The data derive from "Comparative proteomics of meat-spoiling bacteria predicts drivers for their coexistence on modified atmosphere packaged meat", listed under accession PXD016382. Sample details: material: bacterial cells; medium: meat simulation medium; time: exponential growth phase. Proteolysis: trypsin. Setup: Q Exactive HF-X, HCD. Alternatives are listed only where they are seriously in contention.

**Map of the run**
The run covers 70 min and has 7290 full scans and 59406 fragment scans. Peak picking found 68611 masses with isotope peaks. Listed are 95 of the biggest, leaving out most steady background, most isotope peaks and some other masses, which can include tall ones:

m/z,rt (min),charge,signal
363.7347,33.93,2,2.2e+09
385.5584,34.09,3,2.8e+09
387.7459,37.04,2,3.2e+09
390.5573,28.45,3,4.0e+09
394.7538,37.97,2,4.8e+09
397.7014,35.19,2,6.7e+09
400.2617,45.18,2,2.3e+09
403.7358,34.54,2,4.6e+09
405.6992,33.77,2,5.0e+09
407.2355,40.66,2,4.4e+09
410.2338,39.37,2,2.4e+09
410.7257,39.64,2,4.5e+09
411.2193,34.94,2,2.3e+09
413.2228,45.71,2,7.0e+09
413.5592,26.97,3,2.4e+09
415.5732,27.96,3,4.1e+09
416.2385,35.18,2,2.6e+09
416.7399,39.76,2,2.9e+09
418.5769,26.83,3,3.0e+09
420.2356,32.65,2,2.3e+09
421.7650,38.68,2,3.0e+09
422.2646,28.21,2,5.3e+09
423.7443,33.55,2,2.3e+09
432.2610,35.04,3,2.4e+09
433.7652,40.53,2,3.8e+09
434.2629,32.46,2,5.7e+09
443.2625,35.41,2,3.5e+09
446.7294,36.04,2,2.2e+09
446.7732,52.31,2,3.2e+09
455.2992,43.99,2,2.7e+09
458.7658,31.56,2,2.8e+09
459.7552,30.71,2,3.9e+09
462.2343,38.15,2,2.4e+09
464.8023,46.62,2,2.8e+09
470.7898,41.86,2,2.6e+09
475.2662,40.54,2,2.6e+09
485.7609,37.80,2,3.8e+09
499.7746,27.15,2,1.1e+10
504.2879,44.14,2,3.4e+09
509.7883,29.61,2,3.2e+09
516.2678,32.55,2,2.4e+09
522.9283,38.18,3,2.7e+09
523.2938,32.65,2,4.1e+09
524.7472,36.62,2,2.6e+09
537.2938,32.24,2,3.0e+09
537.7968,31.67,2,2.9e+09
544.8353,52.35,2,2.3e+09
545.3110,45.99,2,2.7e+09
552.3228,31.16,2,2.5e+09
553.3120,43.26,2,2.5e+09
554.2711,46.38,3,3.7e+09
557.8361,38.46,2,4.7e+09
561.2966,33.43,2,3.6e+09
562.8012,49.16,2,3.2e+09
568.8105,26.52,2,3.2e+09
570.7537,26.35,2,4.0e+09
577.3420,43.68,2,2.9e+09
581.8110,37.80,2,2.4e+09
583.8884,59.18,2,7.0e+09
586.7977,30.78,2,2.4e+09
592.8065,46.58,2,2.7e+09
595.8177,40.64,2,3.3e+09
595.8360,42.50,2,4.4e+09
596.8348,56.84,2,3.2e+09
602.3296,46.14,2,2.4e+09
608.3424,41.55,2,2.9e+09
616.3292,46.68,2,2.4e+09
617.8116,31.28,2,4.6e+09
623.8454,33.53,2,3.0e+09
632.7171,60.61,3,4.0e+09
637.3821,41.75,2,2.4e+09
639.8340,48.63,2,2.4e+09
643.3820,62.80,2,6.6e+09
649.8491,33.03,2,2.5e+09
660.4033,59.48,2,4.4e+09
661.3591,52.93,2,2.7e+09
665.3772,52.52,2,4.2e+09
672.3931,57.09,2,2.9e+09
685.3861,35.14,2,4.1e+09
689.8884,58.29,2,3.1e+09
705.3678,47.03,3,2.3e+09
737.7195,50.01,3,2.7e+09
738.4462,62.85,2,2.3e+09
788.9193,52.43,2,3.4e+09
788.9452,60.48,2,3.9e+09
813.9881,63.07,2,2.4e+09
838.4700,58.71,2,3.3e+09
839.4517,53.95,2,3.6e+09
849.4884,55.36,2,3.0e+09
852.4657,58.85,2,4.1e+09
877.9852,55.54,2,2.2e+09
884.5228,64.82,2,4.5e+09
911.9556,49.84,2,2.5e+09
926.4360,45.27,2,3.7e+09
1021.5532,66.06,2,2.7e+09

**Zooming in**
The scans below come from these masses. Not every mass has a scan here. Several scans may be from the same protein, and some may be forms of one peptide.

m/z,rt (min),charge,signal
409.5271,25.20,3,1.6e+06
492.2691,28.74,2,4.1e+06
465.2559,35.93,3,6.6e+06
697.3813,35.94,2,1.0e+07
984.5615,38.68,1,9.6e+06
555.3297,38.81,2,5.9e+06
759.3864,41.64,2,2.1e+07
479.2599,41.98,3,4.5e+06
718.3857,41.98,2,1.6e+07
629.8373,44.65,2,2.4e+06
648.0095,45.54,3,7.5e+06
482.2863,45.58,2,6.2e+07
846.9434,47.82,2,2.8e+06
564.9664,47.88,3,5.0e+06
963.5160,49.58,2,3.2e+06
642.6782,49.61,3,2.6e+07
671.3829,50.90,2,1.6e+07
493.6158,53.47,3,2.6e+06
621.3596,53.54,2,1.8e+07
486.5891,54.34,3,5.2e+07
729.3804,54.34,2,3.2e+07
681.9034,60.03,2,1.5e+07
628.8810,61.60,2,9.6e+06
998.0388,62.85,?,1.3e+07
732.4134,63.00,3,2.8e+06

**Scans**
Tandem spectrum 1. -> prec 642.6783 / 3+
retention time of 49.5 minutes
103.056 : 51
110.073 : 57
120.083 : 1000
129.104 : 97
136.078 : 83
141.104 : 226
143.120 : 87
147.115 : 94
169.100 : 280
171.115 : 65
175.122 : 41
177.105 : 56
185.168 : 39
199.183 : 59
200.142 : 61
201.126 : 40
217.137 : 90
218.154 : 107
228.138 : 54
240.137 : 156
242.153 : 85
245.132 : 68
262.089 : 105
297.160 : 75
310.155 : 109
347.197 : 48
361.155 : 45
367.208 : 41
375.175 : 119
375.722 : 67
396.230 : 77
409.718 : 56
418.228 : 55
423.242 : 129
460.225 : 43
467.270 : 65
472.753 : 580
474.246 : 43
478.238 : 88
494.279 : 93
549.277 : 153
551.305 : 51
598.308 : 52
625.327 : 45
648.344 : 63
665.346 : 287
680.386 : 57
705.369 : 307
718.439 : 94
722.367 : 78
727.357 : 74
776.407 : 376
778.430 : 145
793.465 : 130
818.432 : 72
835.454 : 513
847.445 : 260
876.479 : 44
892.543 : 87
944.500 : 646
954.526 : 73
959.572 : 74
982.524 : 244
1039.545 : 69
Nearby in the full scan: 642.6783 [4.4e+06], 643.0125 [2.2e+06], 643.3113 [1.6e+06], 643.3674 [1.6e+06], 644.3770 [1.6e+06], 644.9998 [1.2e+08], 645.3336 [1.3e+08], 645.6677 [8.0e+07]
Peptide call: TAHLAGNIGFPAAGVAMEAK (99%)
From: UDP-N-acetylmuramoylalanine--D-glutamate ligase (murD, A0A1D2LHU6)
Assigned peaks: imm. H at 110.073; imm. F at 120.083; y1-H2O at 129.104; internal-PA-CO at 141.104; internal-IG-CO at 143.120; y1 at 147.115; internal-PA at 169.100; internal-IG at 171.115; y2-H2O at 200.142; y2-NH3 at 201.126; internal-FP-CO at 217.137; y2 at 218.154; internal-NI at 228.138; internal-PAA at 240.137; internal-LAG at 242.153; internal-FP at 245.132; internal-PAAG at 297.160; b3 at 310.155; y3 at 347.197; internal-PAAGV at 396.230; b9-NH3²⁺ at 409.718; b9²⁺ at 418.228; b4 at 423.242; y4-H2O at 460.225; internal-PAAGVA at 467.270; y10²⁺ at 472.753; y4 at 478.238; b5 at 494.279; y5 at 549.277; b6 at 551.305; y6 at 648.344; b7 at 665.346; y7 at 705.369; y8 at 776.407; b8 at 778.430; b9-NH3 at 818.432; b9 at 835.454; y9 at 847.445; y10 at 944.500; a10 at 954.526; b10 at 982.524

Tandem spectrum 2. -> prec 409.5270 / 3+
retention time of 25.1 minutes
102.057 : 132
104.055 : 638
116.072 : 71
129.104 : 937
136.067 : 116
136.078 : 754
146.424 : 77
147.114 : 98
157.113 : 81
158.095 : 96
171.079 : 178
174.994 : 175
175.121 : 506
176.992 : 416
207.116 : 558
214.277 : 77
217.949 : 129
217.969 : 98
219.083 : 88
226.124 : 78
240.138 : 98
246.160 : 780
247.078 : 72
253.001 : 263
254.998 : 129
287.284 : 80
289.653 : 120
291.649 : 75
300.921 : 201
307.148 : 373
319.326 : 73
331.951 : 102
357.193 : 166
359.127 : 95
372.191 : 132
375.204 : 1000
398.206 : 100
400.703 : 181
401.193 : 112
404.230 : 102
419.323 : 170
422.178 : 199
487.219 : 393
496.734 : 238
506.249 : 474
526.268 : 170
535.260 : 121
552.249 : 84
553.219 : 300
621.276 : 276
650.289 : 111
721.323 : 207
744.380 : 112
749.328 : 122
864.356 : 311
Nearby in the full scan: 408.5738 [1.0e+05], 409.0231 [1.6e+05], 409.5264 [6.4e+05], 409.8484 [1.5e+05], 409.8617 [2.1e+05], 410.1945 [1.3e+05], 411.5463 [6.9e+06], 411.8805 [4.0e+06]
Peptide call: AYKN(deam)GADMEAR (99%)
From: Alcohol dehydrogenase (eutG, A0A1D2KHZ6)
Assigned peaks: imm. E at 102.057; imm. M at 104.055; imm. Y at 136.078; y1-H2O at 157.113; y1-NH3 at 158.095; y1 at 175.121; a2 at 207.116; internal-DM-CO at 219.083; y2 at 246.160; internal-DM at 247.078; y3-H2O at 357.193; internal-N(deam)GAD at 359.127; internal-KN(deam)GA at 372.191; y3 at 375.204; y9²⁺ at 496.734; y4 at 506.249; b5 at 535.260; y5 at 621.276; b7 at 721.323; y8 at 864.356

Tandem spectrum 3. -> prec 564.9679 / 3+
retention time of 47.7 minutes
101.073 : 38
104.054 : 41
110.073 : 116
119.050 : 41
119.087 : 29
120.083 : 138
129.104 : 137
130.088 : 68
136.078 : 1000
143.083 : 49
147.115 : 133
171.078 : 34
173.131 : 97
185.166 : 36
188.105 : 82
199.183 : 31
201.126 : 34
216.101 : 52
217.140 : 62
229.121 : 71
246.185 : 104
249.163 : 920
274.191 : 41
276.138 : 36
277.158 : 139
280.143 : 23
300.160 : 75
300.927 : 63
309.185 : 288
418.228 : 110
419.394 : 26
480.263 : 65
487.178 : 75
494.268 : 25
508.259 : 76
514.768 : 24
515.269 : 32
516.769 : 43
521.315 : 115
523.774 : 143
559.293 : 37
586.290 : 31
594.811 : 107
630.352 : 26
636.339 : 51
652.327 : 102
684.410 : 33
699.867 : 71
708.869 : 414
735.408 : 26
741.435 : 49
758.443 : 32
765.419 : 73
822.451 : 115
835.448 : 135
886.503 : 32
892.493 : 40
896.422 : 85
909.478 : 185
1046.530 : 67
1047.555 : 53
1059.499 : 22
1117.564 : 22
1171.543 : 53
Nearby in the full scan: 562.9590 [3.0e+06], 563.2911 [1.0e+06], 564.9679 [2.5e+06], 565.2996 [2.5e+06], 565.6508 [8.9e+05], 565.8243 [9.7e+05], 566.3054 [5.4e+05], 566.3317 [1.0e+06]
Peptide call: YILDAAHSSVDFQVK (99%)
From: Polyisoprenoid-binding protein (BTBSAS_160019, A0A1D2LJM3)
Assigned peaks: imm. Q at 101.073; imm. H at 110.073; imm. F at 120.083; y1-H2O at 129.104; y1-NH3 at 130.088; imm. Y at 136.078; internal-AA at 143.083; y1 at 147.115; internal-LD-CO at 201.126; internal-LD at 229.121; y2 at 246.185; a2 at 249.163; internal-FQ at 276.138; b2 at 277.158; internal-AAH at 280.143; internal-LDA at 300.160; y9-H2O²⁺ at 514.768; y4 at 521.315; y9²⁺ at 523.774; y10²⁺ at 559.293; y11²⁺ at 594.811; y5 at 636.339; y12²⁺ at 652.327; y13-H2O²⁺ at 699.867; y13²⁺ at 708.869; y6 at 735.408; y14²⁺ at 765.419; y7 at 822.451; y8 at 909.478; y9 at 1046.530

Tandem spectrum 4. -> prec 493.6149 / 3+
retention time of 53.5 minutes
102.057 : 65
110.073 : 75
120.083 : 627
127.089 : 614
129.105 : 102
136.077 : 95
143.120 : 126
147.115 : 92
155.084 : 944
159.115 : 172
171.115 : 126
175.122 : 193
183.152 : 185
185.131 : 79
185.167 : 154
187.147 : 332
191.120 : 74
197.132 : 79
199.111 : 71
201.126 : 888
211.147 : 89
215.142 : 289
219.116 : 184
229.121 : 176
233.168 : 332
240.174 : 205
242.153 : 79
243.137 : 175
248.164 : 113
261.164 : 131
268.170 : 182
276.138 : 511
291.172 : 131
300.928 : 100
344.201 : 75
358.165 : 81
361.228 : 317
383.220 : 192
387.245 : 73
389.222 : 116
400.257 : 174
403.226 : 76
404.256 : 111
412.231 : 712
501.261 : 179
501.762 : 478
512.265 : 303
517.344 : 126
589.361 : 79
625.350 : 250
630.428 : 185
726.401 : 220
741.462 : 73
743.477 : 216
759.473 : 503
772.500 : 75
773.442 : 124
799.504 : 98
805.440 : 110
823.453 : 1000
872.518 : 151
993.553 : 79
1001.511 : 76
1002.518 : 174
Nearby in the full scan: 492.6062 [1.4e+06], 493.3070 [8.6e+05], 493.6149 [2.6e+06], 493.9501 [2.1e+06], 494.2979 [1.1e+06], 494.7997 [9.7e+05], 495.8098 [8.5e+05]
Peptide call: GPIFAGLPTLEAHR (99%)
From: DUF871 domain-containing protein (CNY62_06665, A0A291BXW7)
Assigned peaks: imm. E at 102.057; imm. H at 110.073; imm. F at 120.083; a2 at 127.089; internal-GL-CO at 143.120; b2 at 155.084; internal-GL at 171.115; y1 at 175.122; internal-PI-CO at 183.152; internal-TL-CO at 187.147; internal-FA-CO at 191.120; internal-TL-H2O at 197.132; internal-PT at 199.111; internal-PI at 211.147; internal-TL at 215.142; internal-FA at 219.116; internal-IF-CO at 233.168; a3 at 240.174; internal-AGL at 242.153; internal-LE at 243.137; internal-IF at 261.164; b3 at 268.170; internal-FAG at 276.138; y3 at 383.220; internal-IFAG at 389.222; y7-H2O²⁺ at 403.226; y7²⁺ at 412.231; y4 at 512.265; y5 at 625.350; y6 at 726.401; y7-H2O at 805.440; y7 at 823.453; y9 at 993.553
Probable co-eluting peptide: DIEILLGSK, charge 2, m/z 494.30; its peaks: y1 at 147.115; b2 at 229.121; y3 at 291.172; b3 at 358.165; y4 at 404.256; y5 at 517.344; y6 at 630.428; y7 at 759.473

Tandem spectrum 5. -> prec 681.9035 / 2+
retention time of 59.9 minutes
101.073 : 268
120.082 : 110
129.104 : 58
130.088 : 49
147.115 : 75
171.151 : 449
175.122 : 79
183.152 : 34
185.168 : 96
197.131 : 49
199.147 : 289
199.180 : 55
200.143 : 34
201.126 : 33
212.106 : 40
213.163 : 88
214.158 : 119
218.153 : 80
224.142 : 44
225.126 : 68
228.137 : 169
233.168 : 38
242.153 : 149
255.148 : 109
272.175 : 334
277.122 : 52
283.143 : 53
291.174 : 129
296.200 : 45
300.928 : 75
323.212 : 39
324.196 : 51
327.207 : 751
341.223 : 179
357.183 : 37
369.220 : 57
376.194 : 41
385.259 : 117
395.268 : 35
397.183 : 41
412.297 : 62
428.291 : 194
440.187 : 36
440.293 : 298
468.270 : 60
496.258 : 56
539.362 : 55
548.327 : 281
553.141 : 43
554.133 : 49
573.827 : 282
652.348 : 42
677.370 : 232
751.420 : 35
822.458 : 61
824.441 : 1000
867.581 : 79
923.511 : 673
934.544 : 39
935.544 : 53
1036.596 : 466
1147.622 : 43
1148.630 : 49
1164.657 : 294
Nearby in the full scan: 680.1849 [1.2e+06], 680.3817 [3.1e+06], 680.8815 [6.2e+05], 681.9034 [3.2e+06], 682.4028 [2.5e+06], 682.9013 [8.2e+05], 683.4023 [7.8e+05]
Peptide call: VVQLVFEYLPR (99%)
From: Alcohol dehydrogenase (eutG, A0A1D2KHZ6)
Assigned peaks: imm. Q at 101.073; imm. F at 120.082; a2 at 171.151; y1 at 175.122; internal-LV-CO at 185.168; b2 at 199.147; internal-VQ-CO at 200.143; internal-LV at 213.163; internal-QL-CO at 214.158; internal-VQ at 228.137; internal-QL at 242.153; y2-NH3 at 255.148; y2 at 272.175; internal-FE at 277.122; b3 at 327.207; internal-VQL at 341.223; internal-VFE at 376.194; y3 at 385.259; a4 at 412.297; internal-FEY at 440.187; b4 at 440.293; b5 at 539.362; y4 at 548.327; y9-H2O²⁺ at 573.827; y5 at 677.370; y6 at 824.441; y7 at 923.511; y8 at 1036.596; y9-NH3 at 1147.622; y9-NH3 iso1 at 1148.630; y9 at 1164.657

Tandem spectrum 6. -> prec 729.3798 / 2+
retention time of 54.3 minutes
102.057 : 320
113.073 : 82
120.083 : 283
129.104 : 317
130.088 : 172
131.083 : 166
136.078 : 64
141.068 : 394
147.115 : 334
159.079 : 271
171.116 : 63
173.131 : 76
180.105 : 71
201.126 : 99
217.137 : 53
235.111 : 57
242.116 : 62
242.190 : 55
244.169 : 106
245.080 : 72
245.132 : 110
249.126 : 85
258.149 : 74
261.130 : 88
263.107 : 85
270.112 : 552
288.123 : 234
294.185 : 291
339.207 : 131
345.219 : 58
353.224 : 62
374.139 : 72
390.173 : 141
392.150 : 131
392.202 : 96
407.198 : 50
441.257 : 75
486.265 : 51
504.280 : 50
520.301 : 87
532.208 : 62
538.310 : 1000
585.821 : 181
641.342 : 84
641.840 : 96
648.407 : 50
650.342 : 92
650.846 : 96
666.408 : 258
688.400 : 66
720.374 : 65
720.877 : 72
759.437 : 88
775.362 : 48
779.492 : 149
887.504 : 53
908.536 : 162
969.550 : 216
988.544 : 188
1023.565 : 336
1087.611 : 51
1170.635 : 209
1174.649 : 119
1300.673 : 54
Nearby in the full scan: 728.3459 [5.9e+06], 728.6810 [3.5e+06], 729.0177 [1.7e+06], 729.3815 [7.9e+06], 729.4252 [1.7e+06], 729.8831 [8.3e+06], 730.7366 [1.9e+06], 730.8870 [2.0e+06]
Peptide call: GTEFDELKPFFK (99%)
From: UDP-N-acetylmuramoylalanine--D-glutamate ligase (murD, A0A1D2LHU6)
Assigned peaks: imm. E at 102.057; imm. F at 120.083; y1-H2O at 129.104; y1-NH3 at 130.088; a2 at 131.083; b2-H2O at 141.068; y1 at 147.115; b2 at 159.079; internal-PF-CO at 217.137; internal-FD-CO at 235.111; internal-LK at 242.190; internal-DE at 245.080; internal-PF at 245.132; internal-FD at 263.107; b3-H2O at 270.112; b3 at 288.123; y2 at 294.185; internal-EFD-H2O at 374.139; internal-EFD at 392.150; internal-PFF at 392.202; y3 at 441.257; internal-DELK at 486.265; y4-H2O at 520.301; b5-H2O at 532.208; y4 at 538.310; y9²⁺ at 585.821; y10-H2O²⁺ at 641.342; y10-H2O²⁺ iso1 at 641.840; y10²⁺ at 650.342; y10²⁺ iso1 at 650.846; y5 at 666.408; p-H2O²⁺ at 720.374; p-H2O²⁺ iso1 at 720.877; y6 at 779.492; y7 at 908.536; y8 at 1023.565; y9 at 1170.635

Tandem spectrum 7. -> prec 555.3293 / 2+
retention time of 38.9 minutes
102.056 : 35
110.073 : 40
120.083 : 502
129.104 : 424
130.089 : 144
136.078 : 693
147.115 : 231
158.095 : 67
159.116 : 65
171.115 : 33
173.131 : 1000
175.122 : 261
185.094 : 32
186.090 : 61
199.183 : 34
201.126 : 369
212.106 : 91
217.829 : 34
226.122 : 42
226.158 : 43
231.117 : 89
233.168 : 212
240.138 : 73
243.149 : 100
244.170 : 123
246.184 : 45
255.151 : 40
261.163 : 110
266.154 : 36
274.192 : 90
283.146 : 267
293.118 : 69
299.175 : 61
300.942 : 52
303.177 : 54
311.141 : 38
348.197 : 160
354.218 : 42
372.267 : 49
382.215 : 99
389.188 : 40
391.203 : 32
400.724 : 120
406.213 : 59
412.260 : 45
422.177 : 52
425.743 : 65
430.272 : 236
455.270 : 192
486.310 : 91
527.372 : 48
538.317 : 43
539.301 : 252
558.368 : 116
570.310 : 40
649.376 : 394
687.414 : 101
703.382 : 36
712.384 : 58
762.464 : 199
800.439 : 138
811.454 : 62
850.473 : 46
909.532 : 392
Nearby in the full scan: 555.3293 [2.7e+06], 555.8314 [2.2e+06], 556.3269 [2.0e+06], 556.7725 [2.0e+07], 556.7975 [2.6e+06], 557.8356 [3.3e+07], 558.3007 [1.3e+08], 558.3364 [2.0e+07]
Peptide call: SIFLYNKPK (99%)
From: Folate transporter (BTBSAS_250015, A0A291KFC6)
Assigned peaks: imm. F at 120.083; y1-H2O at 129.104; y1-NH3 at 130.089; imm. Y at 136.078; y1 at 147.115; a2 at 173.131; b2 at 201.126; y2-H2O at 226.158; internal-IF-CO at 233.168; internal-NK at 243.149; y2 at 244.170; internal-IF at 261.163; b3 at 348.197; y3 at 372.267; internal-LYN at 391.203; internal-YNK at 406.213; y7²⁺ at 455.270; y4 at 486.310; y5 at 649.376; y6 at 762.464; y7 at 909.532

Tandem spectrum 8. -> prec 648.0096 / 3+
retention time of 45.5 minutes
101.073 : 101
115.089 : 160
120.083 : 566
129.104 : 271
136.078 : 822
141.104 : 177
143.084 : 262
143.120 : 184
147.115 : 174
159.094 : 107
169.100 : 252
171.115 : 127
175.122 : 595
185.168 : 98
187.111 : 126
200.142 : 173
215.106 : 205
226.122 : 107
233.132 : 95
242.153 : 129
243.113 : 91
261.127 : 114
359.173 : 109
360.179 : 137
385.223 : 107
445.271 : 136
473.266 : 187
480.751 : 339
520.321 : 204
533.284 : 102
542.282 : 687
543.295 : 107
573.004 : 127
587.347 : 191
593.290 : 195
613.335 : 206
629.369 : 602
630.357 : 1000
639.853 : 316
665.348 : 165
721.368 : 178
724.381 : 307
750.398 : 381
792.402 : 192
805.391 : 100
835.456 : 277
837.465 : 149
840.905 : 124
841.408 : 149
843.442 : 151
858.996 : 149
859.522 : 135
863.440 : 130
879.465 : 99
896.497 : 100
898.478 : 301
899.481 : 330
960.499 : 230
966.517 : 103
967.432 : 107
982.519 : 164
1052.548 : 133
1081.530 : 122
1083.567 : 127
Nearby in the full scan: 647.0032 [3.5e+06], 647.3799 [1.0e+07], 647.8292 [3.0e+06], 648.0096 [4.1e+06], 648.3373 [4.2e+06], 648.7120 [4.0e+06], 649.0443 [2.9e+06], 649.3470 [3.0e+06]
Against scan 1, the neutral mass is about 15.99 Da heavier. The peaks in common include that scan's b7, b9, b10 and y1. Shifted by that mass, divided by the ion's charge: scan 1's y7 to 721.368, y8 to 792.402, y9 to 863.440, y10 to 960.499, y10²⁺ to 480.751.
Peptide call: TAHLAGNIGFPAAGVAM(ox)EAK (90%)
From: UDP-N-acetylmuramoylalanine--D-glutamate ligase (murD, A0A1D2LHU6)
Assigned peaks: imm. F at 120.083; y1-H2O at 129.104; y1 at 147.115; y2-H2O at 200.142; y10²⁺ at 480.751; b6-H2O at 533.284; b14²⁺ at 639.853; b7 at 665.348; y7 at 721.368; y8 at 792.402; b9 at 835.456; y9 at 863.440; y10-CH4SO at 896.497; y10 at 960.499; b10 at 982.519

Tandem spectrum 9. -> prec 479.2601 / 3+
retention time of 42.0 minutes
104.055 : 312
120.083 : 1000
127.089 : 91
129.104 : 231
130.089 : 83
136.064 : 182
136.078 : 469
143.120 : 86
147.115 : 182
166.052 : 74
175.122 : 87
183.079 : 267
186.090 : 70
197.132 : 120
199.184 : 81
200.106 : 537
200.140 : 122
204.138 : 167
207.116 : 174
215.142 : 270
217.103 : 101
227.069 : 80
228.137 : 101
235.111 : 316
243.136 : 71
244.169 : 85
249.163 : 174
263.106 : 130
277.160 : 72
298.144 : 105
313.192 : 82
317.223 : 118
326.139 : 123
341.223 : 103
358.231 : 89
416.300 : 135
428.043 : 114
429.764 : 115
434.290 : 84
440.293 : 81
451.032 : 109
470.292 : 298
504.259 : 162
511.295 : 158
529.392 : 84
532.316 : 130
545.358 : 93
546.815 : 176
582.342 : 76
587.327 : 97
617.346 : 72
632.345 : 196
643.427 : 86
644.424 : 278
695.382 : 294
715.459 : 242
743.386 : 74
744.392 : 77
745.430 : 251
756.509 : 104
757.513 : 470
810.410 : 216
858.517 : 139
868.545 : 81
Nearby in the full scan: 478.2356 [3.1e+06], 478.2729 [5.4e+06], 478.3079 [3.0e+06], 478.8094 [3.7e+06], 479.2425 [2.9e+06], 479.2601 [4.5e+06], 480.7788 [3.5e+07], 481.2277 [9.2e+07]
Peptide call: EDVAYLLNENKK (99%)
From: Gamma-glutamyl phosphate reductase (proA, A0A2X0QBY5)
Assigned peaks: y1-H2O at 129.104; y1-NH3 at 130.089; imm. Y at 136.078; y1 at 147.115; b2-H2O at 227.069; b3-H2O at 326.139; y7²⁺ at 429.764; y8²⁺ at 511.295; y9²⁺ at 546.815; y5 at 632.345; y6 at 745.430; y7 at 858.517
Probable co-eluting peptide: AQLVQVIGK, charge 2, m/z 478.31; its peaks: b2 at 200.106; y2 at 204.138; b3 at 313.192; y3 at 317.223; y6 at 643.427; y7 at 756.509

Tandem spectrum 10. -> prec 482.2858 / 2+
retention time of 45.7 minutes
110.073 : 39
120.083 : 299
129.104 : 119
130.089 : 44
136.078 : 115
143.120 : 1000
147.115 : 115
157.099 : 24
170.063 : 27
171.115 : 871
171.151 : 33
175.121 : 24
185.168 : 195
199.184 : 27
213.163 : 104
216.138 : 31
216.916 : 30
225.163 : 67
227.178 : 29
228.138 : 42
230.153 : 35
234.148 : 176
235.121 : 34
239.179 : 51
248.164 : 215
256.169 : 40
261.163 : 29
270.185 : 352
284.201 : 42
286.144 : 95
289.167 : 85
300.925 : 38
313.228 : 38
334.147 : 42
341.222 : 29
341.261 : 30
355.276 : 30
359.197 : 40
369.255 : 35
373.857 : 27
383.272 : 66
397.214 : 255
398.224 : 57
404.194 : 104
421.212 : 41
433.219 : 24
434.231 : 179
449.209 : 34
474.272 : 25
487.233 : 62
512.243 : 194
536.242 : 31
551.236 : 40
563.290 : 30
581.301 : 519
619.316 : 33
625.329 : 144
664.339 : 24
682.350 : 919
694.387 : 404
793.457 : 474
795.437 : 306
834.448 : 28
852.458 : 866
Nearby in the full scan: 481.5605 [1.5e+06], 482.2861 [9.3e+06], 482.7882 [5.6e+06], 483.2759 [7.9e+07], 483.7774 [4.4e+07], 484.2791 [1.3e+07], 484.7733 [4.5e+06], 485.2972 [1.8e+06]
Peptide call: AVVLFGETK (99%)
From: UDP-N-acetylmuramoylalanine--D-glutamate ligase (murD, A0A1D2LHU6)
Assigned peaks: imm. F at 120.083; y1-H2O at 129.104; y1-NH3 at 130.089; a2 at 143.120; y1 at 147.115; b2 at 171.115; internal-VL-CO at 185.168; internal-VL at 213.163; y2-H2O at 230.153; y2 at 248.164; internal-LF at 261.163; b3 at 270.185; internal-FGE at 334.147; a4 at 355.276; y3-H2O at 359.197; b4 at 383.272; y4 at 434.231; y5-H2O at 563.290; y5 at 581.301; y6 at 694.387; y7 at 793.457
Probable co-eluting peptide: LGLGLDYSK, charge 2, m/z 483.28; its peaks: y2 at 234.148; b3 at 284.201; b4 at 341.222; y3 at 397.214; y4 at 512.243; y5 at 625.329; y6 at 682.350; y7 at 795.437; y8 at 852.458

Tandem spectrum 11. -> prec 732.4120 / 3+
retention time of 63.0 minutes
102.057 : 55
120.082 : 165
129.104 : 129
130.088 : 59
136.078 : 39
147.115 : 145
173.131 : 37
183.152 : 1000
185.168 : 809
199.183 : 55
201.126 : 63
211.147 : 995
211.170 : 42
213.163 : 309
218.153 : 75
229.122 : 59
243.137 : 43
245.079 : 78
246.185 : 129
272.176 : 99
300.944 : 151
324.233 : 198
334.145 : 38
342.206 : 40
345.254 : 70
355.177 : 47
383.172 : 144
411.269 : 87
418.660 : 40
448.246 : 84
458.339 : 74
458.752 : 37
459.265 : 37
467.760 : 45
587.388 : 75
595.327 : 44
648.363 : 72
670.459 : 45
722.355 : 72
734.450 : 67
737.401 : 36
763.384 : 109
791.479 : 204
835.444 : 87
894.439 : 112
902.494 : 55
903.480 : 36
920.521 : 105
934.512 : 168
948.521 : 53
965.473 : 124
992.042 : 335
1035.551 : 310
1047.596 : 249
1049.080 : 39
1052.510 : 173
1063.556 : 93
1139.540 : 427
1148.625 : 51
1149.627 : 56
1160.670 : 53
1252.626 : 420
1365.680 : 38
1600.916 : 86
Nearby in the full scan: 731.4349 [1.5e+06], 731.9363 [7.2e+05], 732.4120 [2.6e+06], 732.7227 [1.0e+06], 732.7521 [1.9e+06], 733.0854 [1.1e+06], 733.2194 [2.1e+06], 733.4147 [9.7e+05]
Peptide call: VITGSHPIELLDEGFELVVK (99%)
From: UDP-N-acetylmuramoylalanine--D-glutamate ligase (murD, A0A1D2LHU6)
Assigned peaks: imm. E at 102.057; imm. F at 120.082; y1-H2O at 129.104; y1-NH3 at 130.088; y1 at 147.115; y3²⁺ at 173.131; a2 at 185.168; b2 at 213.163; y2 at 246.185; internal-EGF at 334.145; internal-LLD at 342.206; y3 at 345.254; internal-TGSH at 383.172; y4 at 458.339; b9-H2O²⁺ at 458.752; b9²⁺ at 467.760; y5 at 587.388; b6 at 595.327; y6 at 734.450; y7 at 791.479; y8 at 920.521; b9 at 934.512; y18²⁺ at 992.042; y9 at 1035.551; b10 at 1047.596; y10 at 1148.625; y10 iso1 at 1149.627; b11 at 1160.670; y14 at 1600.916

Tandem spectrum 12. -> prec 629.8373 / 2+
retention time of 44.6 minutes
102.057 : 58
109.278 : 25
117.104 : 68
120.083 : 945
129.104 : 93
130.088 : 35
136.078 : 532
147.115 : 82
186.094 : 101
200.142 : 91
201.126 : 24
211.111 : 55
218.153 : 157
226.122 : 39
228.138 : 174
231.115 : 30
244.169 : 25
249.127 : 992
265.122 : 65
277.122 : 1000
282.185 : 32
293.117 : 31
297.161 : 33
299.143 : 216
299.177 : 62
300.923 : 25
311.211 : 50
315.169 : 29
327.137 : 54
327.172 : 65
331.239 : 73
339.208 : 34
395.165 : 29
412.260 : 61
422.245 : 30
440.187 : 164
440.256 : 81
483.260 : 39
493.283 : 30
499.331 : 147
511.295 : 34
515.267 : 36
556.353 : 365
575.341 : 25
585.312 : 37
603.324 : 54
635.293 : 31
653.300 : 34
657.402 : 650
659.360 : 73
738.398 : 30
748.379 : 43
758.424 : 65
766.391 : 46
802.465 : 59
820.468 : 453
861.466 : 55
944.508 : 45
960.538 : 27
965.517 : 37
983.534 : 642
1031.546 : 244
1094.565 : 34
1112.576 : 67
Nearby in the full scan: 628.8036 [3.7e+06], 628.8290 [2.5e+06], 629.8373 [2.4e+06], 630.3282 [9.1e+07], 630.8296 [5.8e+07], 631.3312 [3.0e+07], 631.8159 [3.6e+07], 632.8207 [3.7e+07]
Peptide call: VQSWVNEAGLR (90%)
From: Gamma-glutamyl phosphate reductase (proA, A0A2X0QBY5)
Assigned peaks: imm. E at 102.057; a2 at 200.142; b2-NH3 at 211.111; b2 at 228.138; b3-H2O at 297.161; b3 at 315.169; y6 at 659.360; y7 at 758.424; y8 at 944.508; y9 at 1031.546

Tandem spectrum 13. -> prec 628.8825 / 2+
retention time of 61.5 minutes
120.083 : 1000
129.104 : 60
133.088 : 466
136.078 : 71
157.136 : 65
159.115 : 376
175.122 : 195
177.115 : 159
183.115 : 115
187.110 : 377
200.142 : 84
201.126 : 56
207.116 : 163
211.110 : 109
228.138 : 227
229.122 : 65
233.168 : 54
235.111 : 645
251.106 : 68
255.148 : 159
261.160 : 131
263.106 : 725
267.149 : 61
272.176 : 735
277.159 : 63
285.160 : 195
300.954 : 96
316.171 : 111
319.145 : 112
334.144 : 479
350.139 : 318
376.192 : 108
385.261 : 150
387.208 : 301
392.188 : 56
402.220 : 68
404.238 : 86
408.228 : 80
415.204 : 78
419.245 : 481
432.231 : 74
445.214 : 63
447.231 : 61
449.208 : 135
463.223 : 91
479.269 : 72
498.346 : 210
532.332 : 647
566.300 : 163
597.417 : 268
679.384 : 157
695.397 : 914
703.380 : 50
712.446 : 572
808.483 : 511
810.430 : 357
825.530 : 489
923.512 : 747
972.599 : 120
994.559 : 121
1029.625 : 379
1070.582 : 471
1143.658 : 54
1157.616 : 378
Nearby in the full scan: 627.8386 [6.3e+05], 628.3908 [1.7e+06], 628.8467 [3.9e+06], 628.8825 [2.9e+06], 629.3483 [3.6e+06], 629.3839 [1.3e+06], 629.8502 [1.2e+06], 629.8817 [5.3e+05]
Peptide call: LNGFIDVLIPR (99%)
From: Gamma-glutamyl phosphate reductase (proA, A0A2X0QBY5)
Assigned peaks: imm. F at 120.083; y1 at 175.122; a2 at 200.142; internal-ID-CO at 201.126; b2-NH3 at 211.110; b2 at 228.138; internal-ID at 229.122; y2-NH3 at 255.148; b3-H2O at 267.149; y2 at 272.176; b3 at 285.160; internal-NGF at 319.145; internal-FID at 376.192; y3 at 385.261; a4 at 404.238; b4-NH3 at 415.204; b4 at 432.231; y4 at 498.346; y5 at 597.417; y6 at 712.446; y7 at 825.530; y8 at 972.599; y9 at 1029.625; y10 at 1143.658
Probable co-eluting peptide: DFAIMLSAFNK, charge 2, m/z 628.83; its peaks: y2 at 261.160; b2 at 263.106; b3 at 334.144; y3 at 408.228; b4 at 447.231; y4 at 479.269; y5 at 566.300; y6 at 679.384; y7 at 810.430; y8 at 923.512; y9 at 994.559

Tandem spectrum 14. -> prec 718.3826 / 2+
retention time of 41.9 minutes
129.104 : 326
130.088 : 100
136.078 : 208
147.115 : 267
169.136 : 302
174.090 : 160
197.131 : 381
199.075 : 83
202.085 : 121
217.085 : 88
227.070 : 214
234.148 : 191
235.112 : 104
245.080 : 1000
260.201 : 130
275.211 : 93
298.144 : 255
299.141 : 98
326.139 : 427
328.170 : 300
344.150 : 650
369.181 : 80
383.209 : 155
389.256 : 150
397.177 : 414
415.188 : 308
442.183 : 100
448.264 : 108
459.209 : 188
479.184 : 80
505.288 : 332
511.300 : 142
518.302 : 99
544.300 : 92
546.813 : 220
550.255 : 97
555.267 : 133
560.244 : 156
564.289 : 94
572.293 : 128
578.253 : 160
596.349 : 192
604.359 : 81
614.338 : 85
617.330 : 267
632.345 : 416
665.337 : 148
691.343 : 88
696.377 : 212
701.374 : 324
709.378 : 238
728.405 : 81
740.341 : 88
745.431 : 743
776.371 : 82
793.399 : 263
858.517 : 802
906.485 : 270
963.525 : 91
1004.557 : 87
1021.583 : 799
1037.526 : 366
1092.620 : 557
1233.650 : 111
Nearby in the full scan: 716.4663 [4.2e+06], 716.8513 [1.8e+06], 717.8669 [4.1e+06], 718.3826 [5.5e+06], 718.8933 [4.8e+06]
The same neutral mass as scan 9, in a different charge state and at about the same time. Recurring here: that scan's y1, y5, y6, y7, y8²⁺ and y9²⁺.
Peptide call: EDVAYLLNENKK (99%)
From: Gamma-glutamyl phosphate reductase (proA, A0A2X0QBY5)
Assigned peaks: y1-H2O at 129.104; y1-NH3 at 130.088; imm. Y at 136.078; y1 at 147.115; a2 at 217.085; b2-H2O at 227.070; internal-AY at 235.112; b2 at 245.080; y2 at 275.211; b3-H2O at 326.139; b3 at 344.150; y3 at 389.256; b4-H2O at 397.177; b4 at 415.188; y8²⁺ at 511.300; y4 at 518.302; y9²⁺ at 546.813; a5 at 550.255; b5-H2O at 560.244; b5 at 578.253; y10²⁺ at 596.349; y5-H2O at 614.338; y5 at 632.345; b6 at 691.343; p-H2O²⁺ at 709.378; y6-NH3 at 728.405; y6 at 745.431; y7 at 858.517; y8-NH3 at 1004.557; y8 at 1021.583; y9 at 1092.620

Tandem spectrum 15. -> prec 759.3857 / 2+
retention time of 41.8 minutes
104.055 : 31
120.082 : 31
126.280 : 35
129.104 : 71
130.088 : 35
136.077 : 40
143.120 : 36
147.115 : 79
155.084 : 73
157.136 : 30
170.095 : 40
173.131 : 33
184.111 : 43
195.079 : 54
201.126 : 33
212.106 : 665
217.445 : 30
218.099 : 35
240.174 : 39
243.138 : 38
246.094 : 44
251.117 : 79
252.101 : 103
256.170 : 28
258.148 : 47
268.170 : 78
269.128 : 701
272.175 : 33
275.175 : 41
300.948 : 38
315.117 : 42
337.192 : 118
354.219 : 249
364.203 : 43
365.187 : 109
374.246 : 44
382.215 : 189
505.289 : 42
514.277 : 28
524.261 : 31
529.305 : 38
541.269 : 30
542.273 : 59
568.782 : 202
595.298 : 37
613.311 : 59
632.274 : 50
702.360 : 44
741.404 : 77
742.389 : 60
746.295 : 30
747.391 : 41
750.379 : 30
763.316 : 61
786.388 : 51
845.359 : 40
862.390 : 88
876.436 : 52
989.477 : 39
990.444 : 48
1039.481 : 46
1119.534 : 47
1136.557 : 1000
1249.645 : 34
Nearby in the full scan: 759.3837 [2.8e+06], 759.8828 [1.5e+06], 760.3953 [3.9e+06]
Peptide call: NPGIPYENQMVQK (99%)
From: UDP-N-acetylmuramoylalanine--D-glutamate ligase (murD, A0A1D2LHU6)
Assigned peaks: imm. M at 104.055; y1-H2O at 129.104; y1-NH3 at 130.088; imm. Y at 136.077; y1 at 147.115; internal-PG at 155.084; a2 at 184.111; b2-NH3 at 195.079; b2 at 212.106; b3-H2O at 251.117; b3-NH3 at 252.101; y2-NH3 at 258.148; internal-PGI at 268.170; b3 at 269.128; y2 at 275.175; a4 at 354.219; b4-H2O at 364.203; b4-NH3 at 365.187; y3 at 374.246; b4 at 382.215; y4 at 505.289; y9²⁺ at 568.782; internal-PYENQ at 632.274; y12²⁺ at 702.360; y6 at 747.391; p-H2O²⁺ at 750.379; internal-PYENQM at 763.316; y7 at 876.436; y9-NH3 at 1119.534; y9 at 1136.557; y10 at 1249.645

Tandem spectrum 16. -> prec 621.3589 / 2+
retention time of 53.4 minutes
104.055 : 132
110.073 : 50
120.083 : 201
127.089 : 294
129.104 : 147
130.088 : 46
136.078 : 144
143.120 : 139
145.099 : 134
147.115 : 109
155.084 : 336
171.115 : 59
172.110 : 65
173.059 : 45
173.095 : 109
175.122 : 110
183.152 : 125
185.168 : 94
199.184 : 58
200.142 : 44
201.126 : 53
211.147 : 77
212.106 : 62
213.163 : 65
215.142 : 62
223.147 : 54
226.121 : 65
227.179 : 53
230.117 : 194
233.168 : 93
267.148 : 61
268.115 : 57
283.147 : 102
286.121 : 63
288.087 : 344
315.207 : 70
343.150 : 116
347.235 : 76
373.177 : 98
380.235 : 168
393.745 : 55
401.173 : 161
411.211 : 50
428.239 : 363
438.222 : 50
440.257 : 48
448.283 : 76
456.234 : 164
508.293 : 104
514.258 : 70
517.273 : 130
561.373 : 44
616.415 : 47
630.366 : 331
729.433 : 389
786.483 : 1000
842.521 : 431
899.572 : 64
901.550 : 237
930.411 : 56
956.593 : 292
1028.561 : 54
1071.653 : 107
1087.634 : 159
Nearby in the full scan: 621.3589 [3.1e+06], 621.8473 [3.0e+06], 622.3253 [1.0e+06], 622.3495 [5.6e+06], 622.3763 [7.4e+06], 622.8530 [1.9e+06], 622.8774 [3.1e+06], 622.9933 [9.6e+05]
Peptide call: GPMGLPQLTSIK (99%)
From: Gamma-glutamyl phosphate reductase (proA, A0A2X0QBY5)
Assigned peaks: imm. M at 104.055; a2 at 127.089; y1-H2O at 129.104; y1-NH3 at 130.088; y1 at 147.115; b2 at 155.084; b3-H2O at 268.115; b4 at 343.150; y3 at 347.235; y7²⁺ at 393.745; a5 at 428.239; b5-H2O at 438.222; internal-PQLT at 440.257; y4 at 448.283; b5 at 456.234; y5 at 561.373; y7 at 786.483; y8 at 899.572; y9 at 956.593; y10 at 1087.634

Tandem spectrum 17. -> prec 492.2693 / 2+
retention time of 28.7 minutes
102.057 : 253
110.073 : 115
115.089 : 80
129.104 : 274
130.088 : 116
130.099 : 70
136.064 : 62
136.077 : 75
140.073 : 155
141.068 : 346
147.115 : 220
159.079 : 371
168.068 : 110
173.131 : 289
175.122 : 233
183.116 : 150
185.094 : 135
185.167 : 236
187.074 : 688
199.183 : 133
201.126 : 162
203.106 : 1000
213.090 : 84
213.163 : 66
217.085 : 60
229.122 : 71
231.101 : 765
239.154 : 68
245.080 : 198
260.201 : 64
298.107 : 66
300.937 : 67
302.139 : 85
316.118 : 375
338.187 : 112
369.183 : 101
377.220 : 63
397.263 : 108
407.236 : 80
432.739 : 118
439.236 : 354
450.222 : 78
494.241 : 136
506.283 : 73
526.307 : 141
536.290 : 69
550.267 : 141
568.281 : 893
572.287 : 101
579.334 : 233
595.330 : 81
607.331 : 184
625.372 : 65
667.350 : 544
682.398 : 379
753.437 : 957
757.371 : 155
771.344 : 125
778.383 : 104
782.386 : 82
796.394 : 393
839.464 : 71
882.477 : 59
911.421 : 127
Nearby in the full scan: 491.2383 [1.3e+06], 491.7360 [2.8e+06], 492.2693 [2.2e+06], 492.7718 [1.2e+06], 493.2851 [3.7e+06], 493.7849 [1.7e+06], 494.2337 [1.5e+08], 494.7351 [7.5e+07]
Peptide call: TEAGVEHIK (99%)
From: UDP-N-acetylmuramoylalanine--D-glutamate ligase (murD, A0A1D2LHU6)
Assigned peaks: imm. E at 102.057; imm. H at 110.073; y1-H2O at 129.104; y1-NH3 at 130.088; y1 at 147.115; a2 at 203.106; b2-H2O at 213.090; b2 at 231.101; y2 at 260.201; b3 at 302.139; y7²⁺ at 377.220; y3 at 397.263; y8-H2O²⁺ at 432.739; y4 at 526.307; y5 at 625.372; y6 at 682.398; y7 at 753.437; y8 at 882.477

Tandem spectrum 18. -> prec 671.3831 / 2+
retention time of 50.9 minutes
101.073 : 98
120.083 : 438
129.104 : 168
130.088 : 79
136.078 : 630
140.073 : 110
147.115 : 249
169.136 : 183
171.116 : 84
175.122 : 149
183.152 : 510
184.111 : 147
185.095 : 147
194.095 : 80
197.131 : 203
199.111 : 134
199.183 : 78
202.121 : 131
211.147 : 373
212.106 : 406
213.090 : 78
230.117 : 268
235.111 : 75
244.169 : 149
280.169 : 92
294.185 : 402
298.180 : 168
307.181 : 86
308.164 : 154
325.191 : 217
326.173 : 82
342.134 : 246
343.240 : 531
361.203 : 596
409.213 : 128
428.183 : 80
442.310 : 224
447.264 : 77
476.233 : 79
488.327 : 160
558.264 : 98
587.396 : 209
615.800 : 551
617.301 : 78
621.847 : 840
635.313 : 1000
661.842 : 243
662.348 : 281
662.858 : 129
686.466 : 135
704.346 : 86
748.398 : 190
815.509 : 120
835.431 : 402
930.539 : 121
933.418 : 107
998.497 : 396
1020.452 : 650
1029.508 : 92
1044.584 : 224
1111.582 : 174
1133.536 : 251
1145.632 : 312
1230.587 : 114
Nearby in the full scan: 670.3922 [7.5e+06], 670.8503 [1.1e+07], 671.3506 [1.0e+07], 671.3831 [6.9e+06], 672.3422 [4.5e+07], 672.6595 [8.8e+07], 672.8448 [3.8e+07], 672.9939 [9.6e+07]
Peptide call: VPTNDEVVSILR (99%)
From: Alcohol dehydrogenase (eutG, A0A1D2KHZ6)
Assigned peaks: a2 at 169.136; y1 at 175.122; b2 at 197.131; b3-H2O at 280.169; b3 at 298.180; internal-PTND at 428.183; y4 at 488.327; y5 at 587.396; y11²⁺ at 621.847; y6 at 686.466; y7 at 815.509; y8 at 930.539; y9 at 1044.584; y10 at 1145.632
Probable co-eluting peptide: IPISNDLDDWR, charge 2, m/z 672.34; its peaks: b2 at 211.147; y2 at 361.203; y3 at 476.233; y5 at 704.346; y7 at 933.418; y8 at 1020.452; y9 at 1133.536; y10 at 1230.587

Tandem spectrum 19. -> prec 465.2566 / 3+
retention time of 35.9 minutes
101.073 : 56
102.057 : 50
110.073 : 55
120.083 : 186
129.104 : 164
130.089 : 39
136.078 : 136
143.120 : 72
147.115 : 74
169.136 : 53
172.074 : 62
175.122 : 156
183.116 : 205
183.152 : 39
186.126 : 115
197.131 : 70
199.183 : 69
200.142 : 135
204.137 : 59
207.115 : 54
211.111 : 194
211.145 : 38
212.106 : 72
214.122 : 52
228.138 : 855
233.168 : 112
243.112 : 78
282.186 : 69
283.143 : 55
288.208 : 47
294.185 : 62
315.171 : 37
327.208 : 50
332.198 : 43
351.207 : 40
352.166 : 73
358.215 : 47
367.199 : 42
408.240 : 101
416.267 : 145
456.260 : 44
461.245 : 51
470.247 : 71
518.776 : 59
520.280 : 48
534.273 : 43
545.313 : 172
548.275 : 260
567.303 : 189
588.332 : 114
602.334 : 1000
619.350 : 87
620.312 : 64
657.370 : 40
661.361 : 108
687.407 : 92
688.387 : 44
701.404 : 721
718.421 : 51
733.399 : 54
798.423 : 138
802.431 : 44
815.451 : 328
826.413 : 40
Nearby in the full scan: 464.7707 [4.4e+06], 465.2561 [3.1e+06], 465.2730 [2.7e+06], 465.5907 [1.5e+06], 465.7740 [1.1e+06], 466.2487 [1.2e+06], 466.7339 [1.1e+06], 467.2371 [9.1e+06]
Peptide call: LFPPHNINGTAGR (90%)
From: Isochorismatase (pncA, A0A1D2KRL5)
Assigned peaks: imm. H at 110.073; imm. F at 120.083; y1 at 175.122; a2 at 233.168; b3 at 358.215; y5 at 461.245; y9²⁺ at 470.247; y10²⁺ at 518.776; y11²⁺ at 567.303; y7 at 688.387; y8 at 802.431
Probable co-eluting peptide: AKYEQLLSEQGK, charge 3, m/z 465.25; its peaks: y1 at 147.115; b2 at 200.142; y2 at 204.137; y3 at 332.198; y5 at 548.275; b5 at 620.312; y6 at 661.361; b6 at 733.399

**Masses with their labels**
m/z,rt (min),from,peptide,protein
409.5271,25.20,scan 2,AYKN(deam)GADMEAR,eutG
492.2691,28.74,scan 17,TEAGVEHIK,murD
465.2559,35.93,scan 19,LFPPHNINGTAGR,pncA
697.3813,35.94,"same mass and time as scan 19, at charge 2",LFPPHNINGTAGR,pncA
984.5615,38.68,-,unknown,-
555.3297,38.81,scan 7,SIFLYNKPK,Folate transporter (A0A291KFC6)
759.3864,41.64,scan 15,NPGIPYENQMVQK,murD
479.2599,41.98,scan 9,EDVAYLLNENKK,proA
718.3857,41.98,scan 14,EDVAYLLNENKK,proA
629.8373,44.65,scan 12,VQSWVNEAGLR,proA
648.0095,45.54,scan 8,TAHLAGNIGFPAAGVAM(ox)EAK,murD
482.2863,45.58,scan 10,AVVLFGETK,murD
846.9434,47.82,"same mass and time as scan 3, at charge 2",YILDAAHSSVDFQVK,Polyisoprenoid-binding protein (A0A1D2LJM3)
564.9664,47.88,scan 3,YILDAAHSSVDFQVK,Polyisoprenoid-binding protein (A0A1D2LJM3)
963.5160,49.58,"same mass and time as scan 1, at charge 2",TAHLAGNIGFPAAGVAMEAK,murD
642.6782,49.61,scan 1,TAHLAGNIGFPAAGVAMEAK,murD
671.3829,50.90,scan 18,VPTNDEVVSILR,eutG
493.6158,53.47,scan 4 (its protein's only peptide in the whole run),GPIFAGLPTLEAHR,DUF871 domain-containing protein (A0A291BXW7) (rests on one peptide)
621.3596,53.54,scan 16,GPMGLPQLTSIK,proA
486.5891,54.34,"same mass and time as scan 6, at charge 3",GTEFDELKPFFK,murD
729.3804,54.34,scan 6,GTEFDELKPFFK,murD
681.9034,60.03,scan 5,VVQLVFEYLPR,eutG
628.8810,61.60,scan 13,LNGFIDVLIPR,proA
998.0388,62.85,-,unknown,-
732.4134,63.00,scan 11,VITGSHPIELLDEGFELVVK,murD

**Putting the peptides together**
- Scans 1, 6, 8, 10, 11, 15 and 17: 6 peptides of UDP-N-acetylmuramoylalanine--D-glutamate ligase (murD, A0A1D2LHU6). These scans cover residues 59-91, 140-159, 359-370, 374-382 and 390-398 of its 450 residues.
- Scans 2, 5 and 18: 3 peptides of Alcohol dehydrogenase (eutG, A0A1D2KHZ6). These scans cover residues 201-222 and 363-374 of its 377 residues.
- Scans 9, 12, 13, 14 and 16: 4 peptides of Gamma-glutamyl phosphate reductase (proA, A0A2X0QBY5). These scans cover residues 40-51, 97-107, 192-202 and 393-404 of its 415 residues.